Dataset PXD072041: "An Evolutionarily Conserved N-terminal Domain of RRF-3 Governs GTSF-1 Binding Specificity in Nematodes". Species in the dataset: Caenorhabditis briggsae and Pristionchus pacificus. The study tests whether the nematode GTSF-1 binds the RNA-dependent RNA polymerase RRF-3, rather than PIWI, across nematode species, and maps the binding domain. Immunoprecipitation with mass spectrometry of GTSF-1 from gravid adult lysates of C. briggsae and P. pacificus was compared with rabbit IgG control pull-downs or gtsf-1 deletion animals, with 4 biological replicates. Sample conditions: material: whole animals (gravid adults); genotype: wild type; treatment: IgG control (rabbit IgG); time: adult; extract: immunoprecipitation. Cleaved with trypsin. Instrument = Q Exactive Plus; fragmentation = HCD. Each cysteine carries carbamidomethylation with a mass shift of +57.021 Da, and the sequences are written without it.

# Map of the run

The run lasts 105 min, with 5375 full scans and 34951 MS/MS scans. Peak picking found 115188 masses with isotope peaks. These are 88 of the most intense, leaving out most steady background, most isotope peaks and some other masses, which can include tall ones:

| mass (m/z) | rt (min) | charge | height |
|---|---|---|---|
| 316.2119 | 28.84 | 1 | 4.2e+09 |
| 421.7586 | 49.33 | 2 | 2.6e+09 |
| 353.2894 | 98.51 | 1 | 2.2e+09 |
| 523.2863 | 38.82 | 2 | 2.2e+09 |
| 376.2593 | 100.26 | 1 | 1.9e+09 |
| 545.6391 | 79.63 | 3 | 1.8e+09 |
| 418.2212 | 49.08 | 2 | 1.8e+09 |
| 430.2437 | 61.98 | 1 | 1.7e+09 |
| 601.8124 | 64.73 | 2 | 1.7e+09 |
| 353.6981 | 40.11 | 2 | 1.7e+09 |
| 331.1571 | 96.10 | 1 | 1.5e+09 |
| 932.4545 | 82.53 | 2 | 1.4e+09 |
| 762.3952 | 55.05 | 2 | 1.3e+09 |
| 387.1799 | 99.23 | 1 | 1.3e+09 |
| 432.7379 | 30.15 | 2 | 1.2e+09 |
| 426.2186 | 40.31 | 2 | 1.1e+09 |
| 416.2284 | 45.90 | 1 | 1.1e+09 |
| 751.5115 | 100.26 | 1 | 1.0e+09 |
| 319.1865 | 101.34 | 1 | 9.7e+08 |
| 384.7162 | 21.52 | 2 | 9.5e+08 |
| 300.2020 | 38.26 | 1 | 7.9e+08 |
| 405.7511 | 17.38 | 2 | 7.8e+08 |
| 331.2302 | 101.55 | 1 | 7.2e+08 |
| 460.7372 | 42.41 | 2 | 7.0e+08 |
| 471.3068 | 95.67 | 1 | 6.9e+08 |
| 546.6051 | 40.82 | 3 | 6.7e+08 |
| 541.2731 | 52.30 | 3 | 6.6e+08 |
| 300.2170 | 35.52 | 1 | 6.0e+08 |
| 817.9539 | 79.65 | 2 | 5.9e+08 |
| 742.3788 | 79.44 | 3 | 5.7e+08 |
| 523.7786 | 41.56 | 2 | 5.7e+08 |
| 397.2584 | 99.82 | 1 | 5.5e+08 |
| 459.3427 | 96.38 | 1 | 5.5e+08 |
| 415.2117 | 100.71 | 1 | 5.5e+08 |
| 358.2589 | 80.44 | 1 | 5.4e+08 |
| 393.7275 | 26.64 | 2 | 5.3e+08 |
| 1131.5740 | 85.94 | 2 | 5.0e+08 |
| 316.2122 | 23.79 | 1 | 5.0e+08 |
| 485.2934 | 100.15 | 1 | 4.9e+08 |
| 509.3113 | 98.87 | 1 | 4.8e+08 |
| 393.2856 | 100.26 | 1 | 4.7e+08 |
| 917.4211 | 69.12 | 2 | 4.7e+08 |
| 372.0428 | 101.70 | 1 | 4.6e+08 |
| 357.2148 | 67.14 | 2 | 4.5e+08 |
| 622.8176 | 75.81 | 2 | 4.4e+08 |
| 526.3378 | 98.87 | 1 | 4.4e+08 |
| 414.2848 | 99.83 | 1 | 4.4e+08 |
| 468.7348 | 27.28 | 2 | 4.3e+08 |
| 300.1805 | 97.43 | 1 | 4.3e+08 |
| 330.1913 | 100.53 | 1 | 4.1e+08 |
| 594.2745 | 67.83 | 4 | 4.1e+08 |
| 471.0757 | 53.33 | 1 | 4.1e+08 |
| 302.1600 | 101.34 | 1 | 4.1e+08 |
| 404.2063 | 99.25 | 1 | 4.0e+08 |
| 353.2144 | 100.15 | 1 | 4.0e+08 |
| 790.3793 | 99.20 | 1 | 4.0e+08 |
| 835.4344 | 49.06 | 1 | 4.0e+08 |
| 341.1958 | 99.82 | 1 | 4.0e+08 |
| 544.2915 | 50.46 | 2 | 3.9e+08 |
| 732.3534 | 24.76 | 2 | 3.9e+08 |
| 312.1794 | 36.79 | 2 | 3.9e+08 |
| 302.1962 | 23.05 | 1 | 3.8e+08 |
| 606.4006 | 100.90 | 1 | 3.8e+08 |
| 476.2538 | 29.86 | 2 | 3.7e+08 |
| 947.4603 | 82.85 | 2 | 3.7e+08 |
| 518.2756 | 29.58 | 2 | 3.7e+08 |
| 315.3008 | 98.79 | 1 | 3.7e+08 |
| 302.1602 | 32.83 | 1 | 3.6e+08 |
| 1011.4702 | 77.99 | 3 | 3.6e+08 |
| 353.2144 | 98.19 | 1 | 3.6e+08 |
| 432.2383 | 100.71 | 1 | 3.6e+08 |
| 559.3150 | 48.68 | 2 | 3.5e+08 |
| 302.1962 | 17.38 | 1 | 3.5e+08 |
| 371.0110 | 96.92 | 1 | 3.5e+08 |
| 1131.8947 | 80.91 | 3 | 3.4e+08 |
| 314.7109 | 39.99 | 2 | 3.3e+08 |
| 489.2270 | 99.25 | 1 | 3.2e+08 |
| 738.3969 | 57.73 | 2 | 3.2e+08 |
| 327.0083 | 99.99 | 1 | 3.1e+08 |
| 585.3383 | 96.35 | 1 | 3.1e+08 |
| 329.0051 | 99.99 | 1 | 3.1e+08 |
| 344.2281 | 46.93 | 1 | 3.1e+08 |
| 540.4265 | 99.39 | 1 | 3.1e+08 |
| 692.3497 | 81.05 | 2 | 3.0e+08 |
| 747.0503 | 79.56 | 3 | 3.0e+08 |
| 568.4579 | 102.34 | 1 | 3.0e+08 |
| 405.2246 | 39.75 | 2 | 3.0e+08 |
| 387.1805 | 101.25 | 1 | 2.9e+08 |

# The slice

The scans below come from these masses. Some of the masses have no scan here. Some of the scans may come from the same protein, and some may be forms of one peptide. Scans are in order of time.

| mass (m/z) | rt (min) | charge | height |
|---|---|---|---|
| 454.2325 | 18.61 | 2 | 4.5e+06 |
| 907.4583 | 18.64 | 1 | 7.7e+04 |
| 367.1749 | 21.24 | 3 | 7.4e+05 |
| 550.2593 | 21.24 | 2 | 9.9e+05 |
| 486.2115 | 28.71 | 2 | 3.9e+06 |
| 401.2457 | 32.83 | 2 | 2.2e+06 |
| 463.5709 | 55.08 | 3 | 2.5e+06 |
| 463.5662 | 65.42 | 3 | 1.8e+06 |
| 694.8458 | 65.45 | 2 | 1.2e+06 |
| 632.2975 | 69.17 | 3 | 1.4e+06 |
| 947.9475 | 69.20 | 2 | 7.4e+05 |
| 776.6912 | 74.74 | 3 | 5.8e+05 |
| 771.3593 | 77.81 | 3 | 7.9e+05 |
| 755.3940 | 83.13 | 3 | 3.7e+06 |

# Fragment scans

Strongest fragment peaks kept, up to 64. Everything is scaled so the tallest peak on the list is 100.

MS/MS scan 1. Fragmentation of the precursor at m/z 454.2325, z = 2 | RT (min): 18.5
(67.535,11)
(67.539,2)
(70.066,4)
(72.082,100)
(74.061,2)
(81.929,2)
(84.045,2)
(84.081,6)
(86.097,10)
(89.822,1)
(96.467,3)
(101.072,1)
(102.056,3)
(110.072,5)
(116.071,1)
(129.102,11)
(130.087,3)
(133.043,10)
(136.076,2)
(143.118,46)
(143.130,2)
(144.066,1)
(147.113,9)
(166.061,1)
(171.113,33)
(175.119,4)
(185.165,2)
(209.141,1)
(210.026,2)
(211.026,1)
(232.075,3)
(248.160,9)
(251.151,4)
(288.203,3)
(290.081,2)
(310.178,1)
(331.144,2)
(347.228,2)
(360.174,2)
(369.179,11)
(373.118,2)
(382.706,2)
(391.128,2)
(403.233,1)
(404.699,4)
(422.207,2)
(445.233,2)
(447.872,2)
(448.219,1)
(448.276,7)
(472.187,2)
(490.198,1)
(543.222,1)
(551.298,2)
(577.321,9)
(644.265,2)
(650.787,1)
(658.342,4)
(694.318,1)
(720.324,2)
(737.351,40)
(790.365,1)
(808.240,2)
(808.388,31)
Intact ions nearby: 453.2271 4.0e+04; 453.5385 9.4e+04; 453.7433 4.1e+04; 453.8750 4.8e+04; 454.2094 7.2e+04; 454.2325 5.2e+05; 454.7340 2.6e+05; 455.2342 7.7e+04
Peptide: VACETVTK
P(correct): 99%
Protein: S-adenosylmethionine synthase (WBGene00092819, A0A2A6BEC4, Pristionchus pacificus)
Identified fragments: 72.082 (immonium V); 143.118 (a(2)); 737.351 (y(6)); 171.113 (b(2)); 808.388 (y(7)); 369.179 (y(6)++); 129.102 (y(1)-H2O); 133.043 (immonium C(cam)); 577.321 (y(5)); 147.113 (y(1)); 248.160 (y(2)); 448.276 (y(4)); 84.081 (immonium K-NH3); 404.699 (y(7)++); 102.056 (immonium E); 130.087 (y(1)-NH3); 232.075 (AC internal); 331.144 (b(3)); 347.228 (y(3)); 391.128 (CET internal); 360.174 (y(6)-H2O++); 720.324 (y(6)-NH3); 290.081 (CE internal); 74.061 (immonium T); 373.118 (CET-H2O internal); 84.045 (immonium E-H2O); 543.222 (b(5)-H2O); 490.198 (CETV internal)

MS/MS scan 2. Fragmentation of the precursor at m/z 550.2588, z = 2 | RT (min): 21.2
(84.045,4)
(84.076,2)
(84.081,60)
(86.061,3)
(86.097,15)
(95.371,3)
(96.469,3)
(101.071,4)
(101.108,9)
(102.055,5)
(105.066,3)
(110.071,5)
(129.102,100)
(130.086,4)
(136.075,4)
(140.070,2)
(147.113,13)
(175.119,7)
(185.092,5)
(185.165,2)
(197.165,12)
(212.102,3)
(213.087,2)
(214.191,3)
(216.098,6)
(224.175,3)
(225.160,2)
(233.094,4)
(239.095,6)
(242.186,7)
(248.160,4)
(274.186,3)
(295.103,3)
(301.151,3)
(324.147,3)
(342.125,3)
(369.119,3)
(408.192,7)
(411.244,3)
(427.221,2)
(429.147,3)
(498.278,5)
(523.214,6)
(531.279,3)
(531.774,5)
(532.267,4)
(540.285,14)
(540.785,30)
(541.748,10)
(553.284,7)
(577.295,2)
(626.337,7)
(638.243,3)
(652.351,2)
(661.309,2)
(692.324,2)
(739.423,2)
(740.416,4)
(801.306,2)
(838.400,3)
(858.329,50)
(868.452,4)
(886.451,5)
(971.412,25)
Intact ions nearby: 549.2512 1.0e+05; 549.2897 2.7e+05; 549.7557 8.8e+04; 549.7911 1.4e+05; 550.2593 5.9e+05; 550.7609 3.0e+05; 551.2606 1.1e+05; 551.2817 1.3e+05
Peptide: KIGYDDCTK
P(correct): 99%
Protein: S-adenosylmethionine synthase (WBGene00092819, A0A2A6BEC4, Pristionchus pacificus)
Identified fragments: 129.102 (y(1)-H2O); 84.081 (immonium K-NH3); 858.329 (y(7)); 971.412 (y(8)); 86.097 (immonium L/I); 147.113 (y(1)); 541.748 (prec-NH3++); 101.108 (a(1)); 408.192 (y(3)); 242.186 (b(2)); 523.214 (y(4)); 248.160 (y(2)); 136.075 (immonium Y); 130.086 (y(1)-NH3); 638.243 (y(5)); 214.191 (a(2)); 224.175 (b(2)-H2O); 577.295 (b(5)); 801.306 (y(6)); 692.324 (b(6)); 225.160 (b(2)-NH3)

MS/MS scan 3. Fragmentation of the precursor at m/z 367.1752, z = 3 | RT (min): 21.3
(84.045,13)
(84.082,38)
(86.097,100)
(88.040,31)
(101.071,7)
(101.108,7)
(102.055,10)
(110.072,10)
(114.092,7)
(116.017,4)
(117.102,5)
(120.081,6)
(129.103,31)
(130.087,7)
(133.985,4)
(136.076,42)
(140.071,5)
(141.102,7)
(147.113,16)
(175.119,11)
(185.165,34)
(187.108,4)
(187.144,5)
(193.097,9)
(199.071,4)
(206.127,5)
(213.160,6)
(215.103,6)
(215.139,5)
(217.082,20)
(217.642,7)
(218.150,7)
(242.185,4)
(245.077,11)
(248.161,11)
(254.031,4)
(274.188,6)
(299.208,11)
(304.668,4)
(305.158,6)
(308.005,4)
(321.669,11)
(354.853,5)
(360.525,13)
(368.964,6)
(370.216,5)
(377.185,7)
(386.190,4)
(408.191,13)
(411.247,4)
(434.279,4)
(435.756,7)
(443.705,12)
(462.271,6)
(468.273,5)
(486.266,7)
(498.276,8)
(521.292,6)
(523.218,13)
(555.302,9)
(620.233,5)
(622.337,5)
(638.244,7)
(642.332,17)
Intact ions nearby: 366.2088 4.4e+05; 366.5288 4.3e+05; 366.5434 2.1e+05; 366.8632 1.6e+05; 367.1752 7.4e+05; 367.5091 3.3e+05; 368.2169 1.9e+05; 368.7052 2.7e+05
Same neutral mass as scan 2, in a different charge state and at about the same time. Recurring here: scan 2's b(2), y(1), y(2), y(3), y(4) and y(5).
Peptide: KIGYDDCTK
P(correct): 99%
Protein: S-adenosylmethionine synthase (WBGene00092819, A0A2A6BEC4, Pristionchus pacificus)
Identified fragments: 86.097 (immonium L/I); 136.076 (immonium Y); 84.082 (immonium K-NH3); 88.040 (immonium D); 129.103 (y(1)-H2O); 147.113 (y(1)); 523.218 (y(4)); 408.191 (y(3)); 248.161 (y(2)); 299.208 (b(3)); 141.102 (b(3)-H2O++); 130.087 (y(1)-NH3); 101.108 (a(1)); 638.244 (y(5)); 462.271 (b(4)); 620.233 (y(5)-H2O); 242.185 (b(2)); 434.279 (a(4))

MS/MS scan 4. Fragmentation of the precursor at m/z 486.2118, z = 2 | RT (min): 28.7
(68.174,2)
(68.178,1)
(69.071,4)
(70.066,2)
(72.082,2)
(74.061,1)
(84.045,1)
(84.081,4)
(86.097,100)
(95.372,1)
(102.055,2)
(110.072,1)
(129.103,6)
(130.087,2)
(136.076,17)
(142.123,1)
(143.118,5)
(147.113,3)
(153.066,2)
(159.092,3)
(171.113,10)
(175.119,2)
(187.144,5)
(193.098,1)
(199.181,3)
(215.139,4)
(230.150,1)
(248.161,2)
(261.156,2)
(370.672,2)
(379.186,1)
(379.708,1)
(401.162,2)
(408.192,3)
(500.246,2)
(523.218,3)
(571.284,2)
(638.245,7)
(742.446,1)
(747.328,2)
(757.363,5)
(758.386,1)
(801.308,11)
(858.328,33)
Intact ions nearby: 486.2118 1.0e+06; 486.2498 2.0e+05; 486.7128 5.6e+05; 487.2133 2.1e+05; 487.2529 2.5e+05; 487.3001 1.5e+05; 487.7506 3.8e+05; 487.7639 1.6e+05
Relative to scan 2, the neutral mass is about 128.09 Da lighter. The peaks in common include scan 2's y(1), y(2), y(3), y(4), y(5), y(6) and y(7).
Peptide: IGYDDCTK
P(correct): 99%
Protein: S-adenosylmethionine synthase (WBGene00092819, A0A2A6BEC4, Pristionchus pacificus)
Identified fragments: 86.097 (immonium L/I); 858.328 (y(7)); 136.076 (immonium Y); 801.308 (y(6)); 171.113 (b(2)); 638.245 (y(5)); 129.103 (y(1)-H2O); 143.118 (a(2)); 84.081 (immonium K-NH3); 523.218 (y(4)); 408.192 (y(3)); 147.113 (y(1)); 248.161 (y(2)); 130.087 (y(1)-NH3); 401.162 (y(6)++); 74.061 (immonium T); 230.150 (y(2)-H2O)

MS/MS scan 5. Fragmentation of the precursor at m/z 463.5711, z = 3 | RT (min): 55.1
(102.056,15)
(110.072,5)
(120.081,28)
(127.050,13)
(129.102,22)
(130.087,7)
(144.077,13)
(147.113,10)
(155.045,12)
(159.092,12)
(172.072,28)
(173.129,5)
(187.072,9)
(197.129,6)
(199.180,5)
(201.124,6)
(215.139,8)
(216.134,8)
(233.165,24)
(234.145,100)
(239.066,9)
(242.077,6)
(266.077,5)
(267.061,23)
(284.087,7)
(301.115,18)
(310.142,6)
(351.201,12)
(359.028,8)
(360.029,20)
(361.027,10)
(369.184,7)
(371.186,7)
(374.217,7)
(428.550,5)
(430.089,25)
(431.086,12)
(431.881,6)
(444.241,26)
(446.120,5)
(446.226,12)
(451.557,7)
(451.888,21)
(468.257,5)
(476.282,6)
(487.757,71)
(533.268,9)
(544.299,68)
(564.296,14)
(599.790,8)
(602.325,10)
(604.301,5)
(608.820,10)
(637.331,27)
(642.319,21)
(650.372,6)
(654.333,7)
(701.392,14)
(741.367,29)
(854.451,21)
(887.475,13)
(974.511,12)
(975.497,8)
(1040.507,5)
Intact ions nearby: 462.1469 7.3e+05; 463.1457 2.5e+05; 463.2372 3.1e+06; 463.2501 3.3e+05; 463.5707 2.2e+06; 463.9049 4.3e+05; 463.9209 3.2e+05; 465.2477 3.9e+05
Peptide: NGELSWVRPDSK as its M+1 isotope
P(correct): 99%
Protein: S-adenosylmethionine synthase (WBGene00092819, A0A2A6BEC4, Pristionchus pacificus)
Identified fragments: 234.145 (y(2)); 487.757 (y(8)++); 544.299 (y(9)++); 172.072 (b(2)); 637.331 (y(11)++); 444.241 (y(7)++); 129.102 (y(1)-H2O); 301.115 (b(3)); 102.056 (immonium E); 701.392 (y(6)); 887.475 (y(7)); 144.077 (a(2)); 159.092 (immonium W); 446.226 (y(4)); 155.045 (b(2)-NH3); 351.201 (y(6)++); 974.511 (y(8)); 602.325 (y(5)); 147.113 (y(1)); 608.820 (y(10)++); 187.072 (GE internal); 216.134 (y(2)-H2O); 284.087 (b(3)-NH3); 130.087 (y(1)-NH3); 201.124 (LS internal); 173.129 (LS-CO internal); 468.257 (VRPD internal)

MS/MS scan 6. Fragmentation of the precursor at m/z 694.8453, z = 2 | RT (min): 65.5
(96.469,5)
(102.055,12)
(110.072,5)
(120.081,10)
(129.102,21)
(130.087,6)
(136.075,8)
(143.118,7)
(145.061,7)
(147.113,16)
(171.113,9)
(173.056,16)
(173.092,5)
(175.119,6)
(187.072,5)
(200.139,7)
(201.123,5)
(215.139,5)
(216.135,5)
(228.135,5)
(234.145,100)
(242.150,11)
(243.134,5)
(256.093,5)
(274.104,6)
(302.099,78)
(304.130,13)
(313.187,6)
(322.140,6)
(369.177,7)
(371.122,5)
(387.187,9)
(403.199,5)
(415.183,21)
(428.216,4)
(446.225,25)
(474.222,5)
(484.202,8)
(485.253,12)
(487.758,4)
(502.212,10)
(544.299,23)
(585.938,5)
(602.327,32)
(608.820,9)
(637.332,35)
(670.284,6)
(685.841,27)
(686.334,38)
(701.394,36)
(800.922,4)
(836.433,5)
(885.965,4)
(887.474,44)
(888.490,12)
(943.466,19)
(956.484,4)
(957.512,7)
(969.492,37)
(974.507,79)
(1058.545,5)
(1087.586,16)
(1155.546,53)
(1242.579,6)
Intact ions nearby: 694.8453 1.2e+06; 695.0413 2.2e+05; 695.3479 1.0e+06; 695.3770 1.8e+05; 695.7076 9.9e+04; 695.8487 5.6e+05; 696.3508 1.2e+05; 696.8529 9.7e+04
Peptide: N(deam)GELSWVRPDSK
P(correct): 99%
Protein: S-adenosylmethionine synthase (WBGene00092819, A0A2A6BEC4, Pristionchus pacificus)
Identified fragments: 234.145 (y(2)); 974.507 (y(8)); 302.099 (b(3)); 1155.546 (b(10)); 887.474 (y(7)); 686.334 (prec-NH3++); 701.394 (y(6)); 637.332 (y(11)++); 602.327 (y(5)); 685.841 (prec-H2O++); 446.225 (y(4)); 544.299 (y(9)++); 415.183 (b(4)); 129.102 (y(1)-H2O); 943.466 (b(8)); 1087.586 (y(9)); 173.056 (b(2)); 147.113 (y(1)); 102.055 (immonium E); 502.212 (b(5)); 608.820 (y(10)++); 387.187 (a(4)); 484.202 (b(5)-H2O); 145.061 (a(2)); 274.104 (a(3)); 670.284 (b(6)-H2O); 130.087 (y(1)-NH3); 1242.579 (b(11)); 201.123 (LS internal); 243.134 (EL internal); 216.135 (y(2)-H2O); 187.072 (GE internal); 474.222 (a(5)); 215.139 (EL-CO internal); 487.758 (y(8)++); 428.216 (y(4)-H2O)

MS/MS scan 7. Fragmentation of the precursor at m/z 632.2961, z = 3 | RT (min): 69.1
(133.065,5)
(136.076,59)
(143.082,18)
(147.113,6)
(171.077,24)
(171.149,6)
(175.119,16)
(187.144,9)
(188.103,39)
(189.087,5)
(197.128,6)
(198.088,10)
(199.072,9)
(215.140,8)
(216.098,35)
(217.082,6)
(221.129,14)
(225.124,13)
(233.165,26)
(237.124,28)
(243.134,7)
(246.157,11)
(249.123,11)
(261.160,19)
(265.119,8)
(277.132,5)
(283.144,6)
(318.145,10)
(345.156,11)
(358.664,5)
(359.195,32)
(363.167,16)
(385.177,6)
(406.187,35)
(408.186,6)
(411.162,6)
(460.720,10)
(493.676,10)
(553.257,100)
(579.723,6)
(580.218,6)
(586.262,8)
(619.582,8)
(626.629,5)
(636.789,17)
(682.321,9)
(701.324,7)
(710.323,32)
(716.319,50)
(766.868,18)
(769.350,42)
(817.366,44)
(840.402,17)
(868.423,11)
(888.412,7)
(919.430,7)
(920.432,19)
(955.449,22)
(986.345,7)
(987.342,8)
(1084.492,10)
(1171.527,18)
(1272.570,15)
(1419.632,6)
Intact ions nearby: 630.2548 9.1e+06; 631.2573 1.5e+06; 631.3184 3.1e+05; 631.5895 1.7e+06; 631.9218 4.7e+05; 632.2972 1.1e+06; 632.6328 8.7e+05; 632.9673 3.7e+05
Peptide: NTFLFTSESVSEGHPDK
P(correct): 90%
Protein: S-adenosylmethionine synthase (WBGene00092819, A0A2A6BEC4, Pristionchus pacificus)
Identified fragments: 769.350 (y(7)); 188.103 (a(2)); 216.098 (b(2)); 710.323 (y(13)++); 359.195 (y(3)); 233.165 (FL-CO internal); 171.077 (TS-H2O internal); 955.449 (y(9)); 261.160 (FL internal); 1171.527 (y(11)); 766.868 (y(14)++); 636.789 (y(12)++); 840.402 (y(15)++); 363.167 (b(3)); 1272.570 (y(12)); 221.129 (TF-CO internal); 249.123 (TF internal); 868.423 (y(8)); 345.156 (b(3)-H2O); 198.088 (b(2)-H2O); 1084.492 (y(10)); 682.321 (y(6)); 199.072 (b(2)-NH3); 586.262 (y(11)++); 701.324 (y(13)-H2O++); 147.113 (y(1)); 385.177 (y(7)++); 217.082 (SE internal); 1419.632 (y(13)); 411.162 (SEGH internal); 189.087 (TS internal); 626.629 (prec-NH3+++)

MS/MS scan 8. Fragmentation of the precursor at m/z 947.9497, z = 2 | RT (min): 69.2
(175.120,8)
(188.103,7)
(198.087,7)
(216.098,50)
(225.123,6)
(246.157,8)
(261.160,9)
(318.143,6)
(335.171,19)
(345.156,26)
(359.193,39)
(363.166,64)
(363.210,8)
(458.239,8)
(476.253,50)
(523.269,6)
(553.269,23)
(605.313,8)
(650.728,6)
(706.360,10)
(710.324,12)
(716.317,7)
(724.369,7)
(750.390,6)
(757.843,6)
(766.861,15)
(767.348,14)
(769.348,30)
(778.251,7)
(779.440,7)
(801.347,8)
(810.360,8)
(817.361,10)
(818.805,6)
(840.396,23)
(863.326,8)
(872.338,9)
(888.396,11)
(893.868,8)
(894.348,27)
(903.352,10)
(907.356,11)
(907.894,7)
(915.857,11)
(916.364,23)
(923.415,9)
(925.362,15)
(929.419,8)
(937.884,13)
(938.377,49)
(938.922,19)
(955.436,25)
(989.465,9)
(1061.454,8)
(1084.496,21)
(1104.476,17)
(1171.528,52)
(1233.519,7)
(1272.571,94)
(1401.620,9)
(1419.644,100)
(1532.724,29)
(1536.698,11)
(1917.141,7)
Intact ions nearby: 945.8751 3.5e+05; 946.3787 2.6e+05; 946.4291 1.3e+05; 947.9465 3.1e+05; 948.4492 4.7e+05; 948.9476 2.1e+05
The same neutral mass as scan 7, at another charge and at about the same time. The peaks in common include scan 7's y(9), y(10), y(11), y(12), y(13), y(13)++, y(14)++ and y(15)++.
Peptide: NTFLFTSESVSEGHPDK
P(correct): 99%
Protein: S-adenosylmethionine synthase (WBGene00092819, A0A2A6BEC4, Pristionchus pacificus)
Identified fragments: 1419.644 (y(13)); 1272.571 (y(12)); 363.166 (b(3)); 1171.528 (y(11)); 476.253 (b(4)); 216.098 (b(2)); 359.193 (y(3)); 769.348 (y(7)); 1532.724 (y(14)); 345.156 (b(3)-H2O); 955.436 (y(9)); 553.269 (y(5)); 840.396 (y(15)++); 1084.496 (y(10)); 335.171 (a(3)); 766.861 (y(14)++); 710.324 (y(13)++); 1536.698 (b(14)); 706.360 (b(6)-H2O); 923.415 (b(8)-NH3); 261.160 (FL internal); 1401.620 (y(13)-H2O); 458.239 (b(4)-H2O); 605.313 (b(5)-H2O); 724.369 (b(6)); 188.103 (a(2)); 198.087 (b(2)-H2O)

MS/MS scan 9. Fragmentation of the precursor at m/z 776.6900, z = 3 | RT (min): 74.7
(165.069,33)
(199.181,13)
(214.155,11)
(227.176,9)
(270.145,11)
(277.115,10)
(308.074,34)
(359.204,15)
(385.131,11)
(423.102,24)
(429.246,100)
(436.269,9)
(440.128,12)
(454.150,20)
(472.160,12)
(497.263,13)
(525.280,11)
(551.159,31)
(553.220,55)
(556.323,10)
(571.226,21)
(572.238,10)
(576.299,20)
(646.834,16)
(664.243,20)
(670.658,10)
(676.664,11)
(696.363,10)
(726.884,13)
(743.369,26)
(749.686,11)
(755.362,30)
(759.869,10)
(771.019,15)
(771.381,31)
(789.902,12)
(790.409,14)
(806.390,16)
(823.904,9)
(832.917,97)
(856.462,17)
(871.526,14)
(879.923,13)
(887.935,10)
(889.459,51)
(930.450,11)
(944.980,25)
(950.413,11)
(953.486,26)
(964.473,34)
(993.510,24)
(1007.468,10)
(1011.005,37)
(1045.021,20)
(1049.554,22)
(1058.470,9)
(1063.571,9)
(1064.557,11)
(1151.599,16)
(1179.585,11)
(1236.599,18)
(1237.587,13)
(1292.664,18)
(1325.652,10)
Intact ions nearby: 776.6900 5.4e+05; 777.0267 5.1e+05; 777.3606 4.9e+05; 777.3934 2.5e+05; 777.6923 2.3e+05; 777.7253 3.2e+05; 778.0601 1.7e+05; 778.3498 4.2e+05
Peptide: M(ox)CDQISDAVLDAHLAQDPNAK
P(correct): 99%
Protein: S-adenosylmethionine synthase (WBGene00092819, A0A2A6BEC4, Pristionchus pacificus)
Identified fragments: 429.246 (y(4)); 832.917 (y(16)++); 889.459 (y(17)++); 1011.005 (y(19)++); 308.074 (b(2)); 551.159 (b(4)); 755.362 (prec-CH4SO+++); 743.369 (y(7)); 953.486 (y(18)++); 944.980 (y(18)-NH3++); 993.510 (y(9)); 423.102 (b(3)); 664.243 (b(5)); 1292.664 (y(12)); 856.462 (y(8)); 646.834 (y(12)++); 771.019 (prec-NH3+++); 497.263 (y(9)++); 950.413 (b(17)++); 1064.557 (y(10)); 1179.585 (y(11)); 696.363 (y(13)++); 823.904 (y(16)-H2O++)

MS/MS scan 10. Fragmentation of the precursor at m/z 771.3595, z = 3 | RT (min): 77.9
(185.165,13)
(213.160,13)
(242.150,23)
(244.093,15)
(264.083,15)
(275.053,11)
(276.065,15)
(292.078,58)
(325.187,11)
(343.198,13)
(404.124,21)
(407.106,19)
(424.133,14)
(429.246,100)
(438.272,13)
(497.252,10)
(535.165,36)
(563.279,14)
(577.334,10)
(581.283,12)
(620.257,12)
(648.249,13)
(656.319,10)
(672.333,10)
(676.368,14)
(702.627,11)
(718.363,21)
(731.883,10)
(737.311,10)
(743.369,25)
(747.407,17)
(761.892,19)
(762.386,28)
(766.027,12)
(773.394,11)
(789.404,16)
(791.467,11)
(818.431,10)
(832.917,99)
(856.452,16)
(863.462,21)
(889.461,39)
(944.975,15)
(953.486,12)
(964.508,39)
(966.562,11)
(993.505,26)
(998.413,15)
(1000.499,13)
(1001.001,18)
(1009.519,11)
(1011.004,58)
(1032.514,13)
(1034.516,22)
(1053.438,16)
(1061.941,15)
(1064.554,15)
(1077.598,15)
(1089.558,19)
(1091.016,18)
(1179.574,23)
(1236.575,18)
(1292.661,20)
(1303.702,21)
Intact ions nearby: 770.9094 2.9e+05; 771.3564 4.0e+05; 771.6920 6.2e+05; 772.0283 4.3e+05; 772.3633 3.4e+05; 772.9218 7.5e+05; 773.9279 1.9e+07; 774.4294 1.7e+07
Against scan 9, this peptide measures about 15.99 Da lighter. Shared peaks include scan 9's y(9), y(10), y(11), y(12), y(16)++, y(17)++, y(18)++ and y(19)++. Shifted by that mass: scan 9's b(2) to 292.078, b(3) to 407.106, b(4) to 535.165, b(5) to 648.249.
Peptide: MCDQISDAVLDAHLAQDPNAK
P(correct): 99%
Protein: S-adenosylmethionine synthase (WBGene00092819, A0A2A6BEC4, Pristionchus pacificus)
Identified fragments: 429.246 (y(4)); 832.917 (y(16)++); 1011.004 (y(19)++); 292.078 (b(2)); 889.461 (y(17)++); 535.165 (b(4)); 993.505 (y(9)); 743.369 (y(7)); 242.150 (QI internal); 1179.574 (y(11)); 404.124 (CDQ internal); 1292.661 (y(12)); 407.106 (b(3)); 1091.016 (y(20)++); 856.452 (y(8)); 789.404 (y(15)++); 276.065 (CD internal); 244.093 (DQ internal); 1064.554 (y(10)); 944.975 (y(18)-NH3++); 264.083 (a(2)); 213.160 (VL internal); 185.165 (VL-CO internal); 648.249 (b(5)); 620.257 (a(5)); 953.486 (y(18)++); 581.283 (y(11)-H2O++); 672.333 (y(6)); 731.883 (y(14)++)

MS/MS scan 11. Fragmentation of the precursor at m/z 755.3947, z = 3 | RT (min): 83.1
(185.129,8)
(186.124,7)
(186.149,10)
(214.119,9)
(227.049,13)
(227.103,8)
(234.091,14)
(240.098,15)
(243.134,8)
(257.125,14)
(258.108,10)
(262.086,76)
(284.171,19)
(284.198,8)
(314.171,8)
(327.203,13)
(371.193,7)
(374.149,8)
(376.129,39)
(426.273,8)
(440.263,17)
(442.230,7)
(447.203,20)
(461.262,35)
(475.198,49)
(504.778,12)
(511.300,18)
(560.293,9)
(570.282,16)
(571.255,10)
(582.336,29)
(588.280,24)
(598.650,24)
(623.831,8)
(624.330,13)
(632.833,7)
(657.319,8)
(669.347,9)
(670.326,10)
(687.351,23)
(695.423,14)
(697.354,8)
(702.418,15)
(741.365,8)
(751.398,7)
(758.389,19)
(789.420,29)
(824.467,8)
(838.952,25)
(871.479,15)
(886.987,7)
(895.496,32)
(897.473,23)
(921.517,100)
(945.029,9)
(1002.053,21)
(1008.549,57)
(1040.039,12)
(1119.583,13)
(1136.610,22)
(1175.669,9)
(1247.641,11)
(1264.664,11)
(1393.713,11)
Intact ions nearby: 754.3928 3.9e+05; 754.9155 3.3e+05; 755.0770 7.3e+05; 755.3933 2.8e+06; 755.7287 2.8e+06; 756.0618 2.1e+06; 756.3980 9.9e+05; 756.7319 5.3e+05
Peptide: TCNVLVALEQQSPEIAAGVHK
P(correct): 99%
Protein: S-adenosylmethionine synthase (WBGene00092819, A0A2A6BEC4, Pristionchus pacificus)
Identified fragments: 921.517 (y(9)); 262.086 (b(2)); 1008.549 (y(10)); 475.198 (b(4)); 376.129 (b(3)); 461.262 (y(9)++); 895.496 (y(17)++); 789.420 (y(15)++); 582.336 (y(6)); 838.952 (y(16)++); 588.280 (b(5)); 687.351 (b(6)); 1136.610 (y(11)); 1002.053 (y(19)++); 447.203 (a(4)); 758.389 (b(7)); 284.171 (y(2)); 511.300 (y(5)); 440.263 (y(4)); 240.098 (EQ-H2O internal); 871.479 (b(8)); 257.125 (QQ internal); 695.423 (y(7)); 234.091 (a(2)); 624.330 (y(12)-NH3++); 1119.583 (y(11)-NH3); 327.203 (NVL internal); 504.778 (y(10)++); 1247.641 (y(12)-NH3); 1264.664 (y(12)); 1393.713 (y(13)); 258.108 (EQ internal); 571.255 (b(5)-NH3); 670.326 (b(6)-NH3); 945.029 (y(18)++); 560.293 (y(11)-NH3++); 669.347 (b(6)-H2O); 214.119 (NV internal); 741.365 (b(7)-NH3); 314.171 (ALE internal); 284.198 (LVA internal); 374.149 (CNV internal); 824.467 (y(8)); 697.354 (y(13)++); 227.103 (PE internal); 426.273 (NVLV internal); 185.129 (AL internal); 623.831 (y(12)-H2O++); 243.134 (LE internal); 442.230 (ALEQ internal); 371.193 (LEQ internal); 186.124 (NV-CO internal); 886.987 (y(17)-NH3++); 632.833 (y(12)++)

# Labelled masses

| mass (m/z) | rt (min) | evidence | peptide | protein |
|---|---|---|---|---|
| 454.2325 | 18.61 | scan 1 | VACETVTK | S-adenosylmethionine synthase (A0A2A6BEC4) |
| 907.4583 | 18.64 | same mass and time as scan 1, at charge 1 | VACETVTK | S-adenosylmethionine synthase (A0A2A6BEC4) |
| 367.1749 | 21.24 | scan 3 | KIGYDDCTK | S-adenosylmethionine synthase (A0A2A6BEC4) |
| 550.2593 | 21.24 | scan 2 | KIGYDDCTK | S-adenosylmethionine synthase (A0A2A6BEC4) |
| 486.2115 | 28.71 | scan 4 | IGYDDCTK | S-adenosylmethionine synthase (A0A2A6BEC4) |
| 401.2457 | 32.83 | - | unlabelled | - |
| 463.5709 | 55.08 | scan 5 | NGELSWVRPDSK as its M+1 isotope | S-adenosylmethionine synthase (A0A2A6BEC4) |
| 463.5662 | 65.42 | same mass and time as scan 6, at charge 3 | N(deam)GELSWVRPDSK | S-adenosylmethionine synthase (A0A2A6BEC4) |
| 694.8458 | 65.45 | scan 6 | N(deam)GELSWVRPDSK | S-adenosylmethionine synthase (A0A2A6BEC4) |
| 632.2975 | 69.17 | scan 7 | NTFLFTSESVSEGHPDK | S-adenosylmethionine synthase (A0A2A6BEC4) |
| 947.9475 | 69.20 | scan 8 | NTFLFTSESVSEGHPDK | S-adenosylmethionine synthase (A0A2A6BEC4) |
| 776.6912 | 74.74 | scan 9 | M(ox)CDQISDAVLDAHLAQDPNAK | S-adenosylmethionine synthase (A0A2A6BEC4) |
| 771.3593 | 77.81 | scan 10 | MCDQISDAVLDAHLAQDPNAK | S-adenosylmethionine synthase (A0A2A6BEC4) |
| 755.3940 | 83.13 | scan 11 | TCNVLVALEQQSPEIAAGVHK | S-adenosylmethionine synthase (A0A2A6BEC4) |

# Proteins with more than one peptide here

- Scans 1, 2, 3, 4, 5, 6, 7, 8, 9, 10 and 11: 7 peptides of S-adenosylmethionine synthase (WBGene00092819, A0A2A6BEC4, Pristionchus pacificus). These scans cover residues 4-49, 77-85, 91-111 and 158-169 of its 405 residues.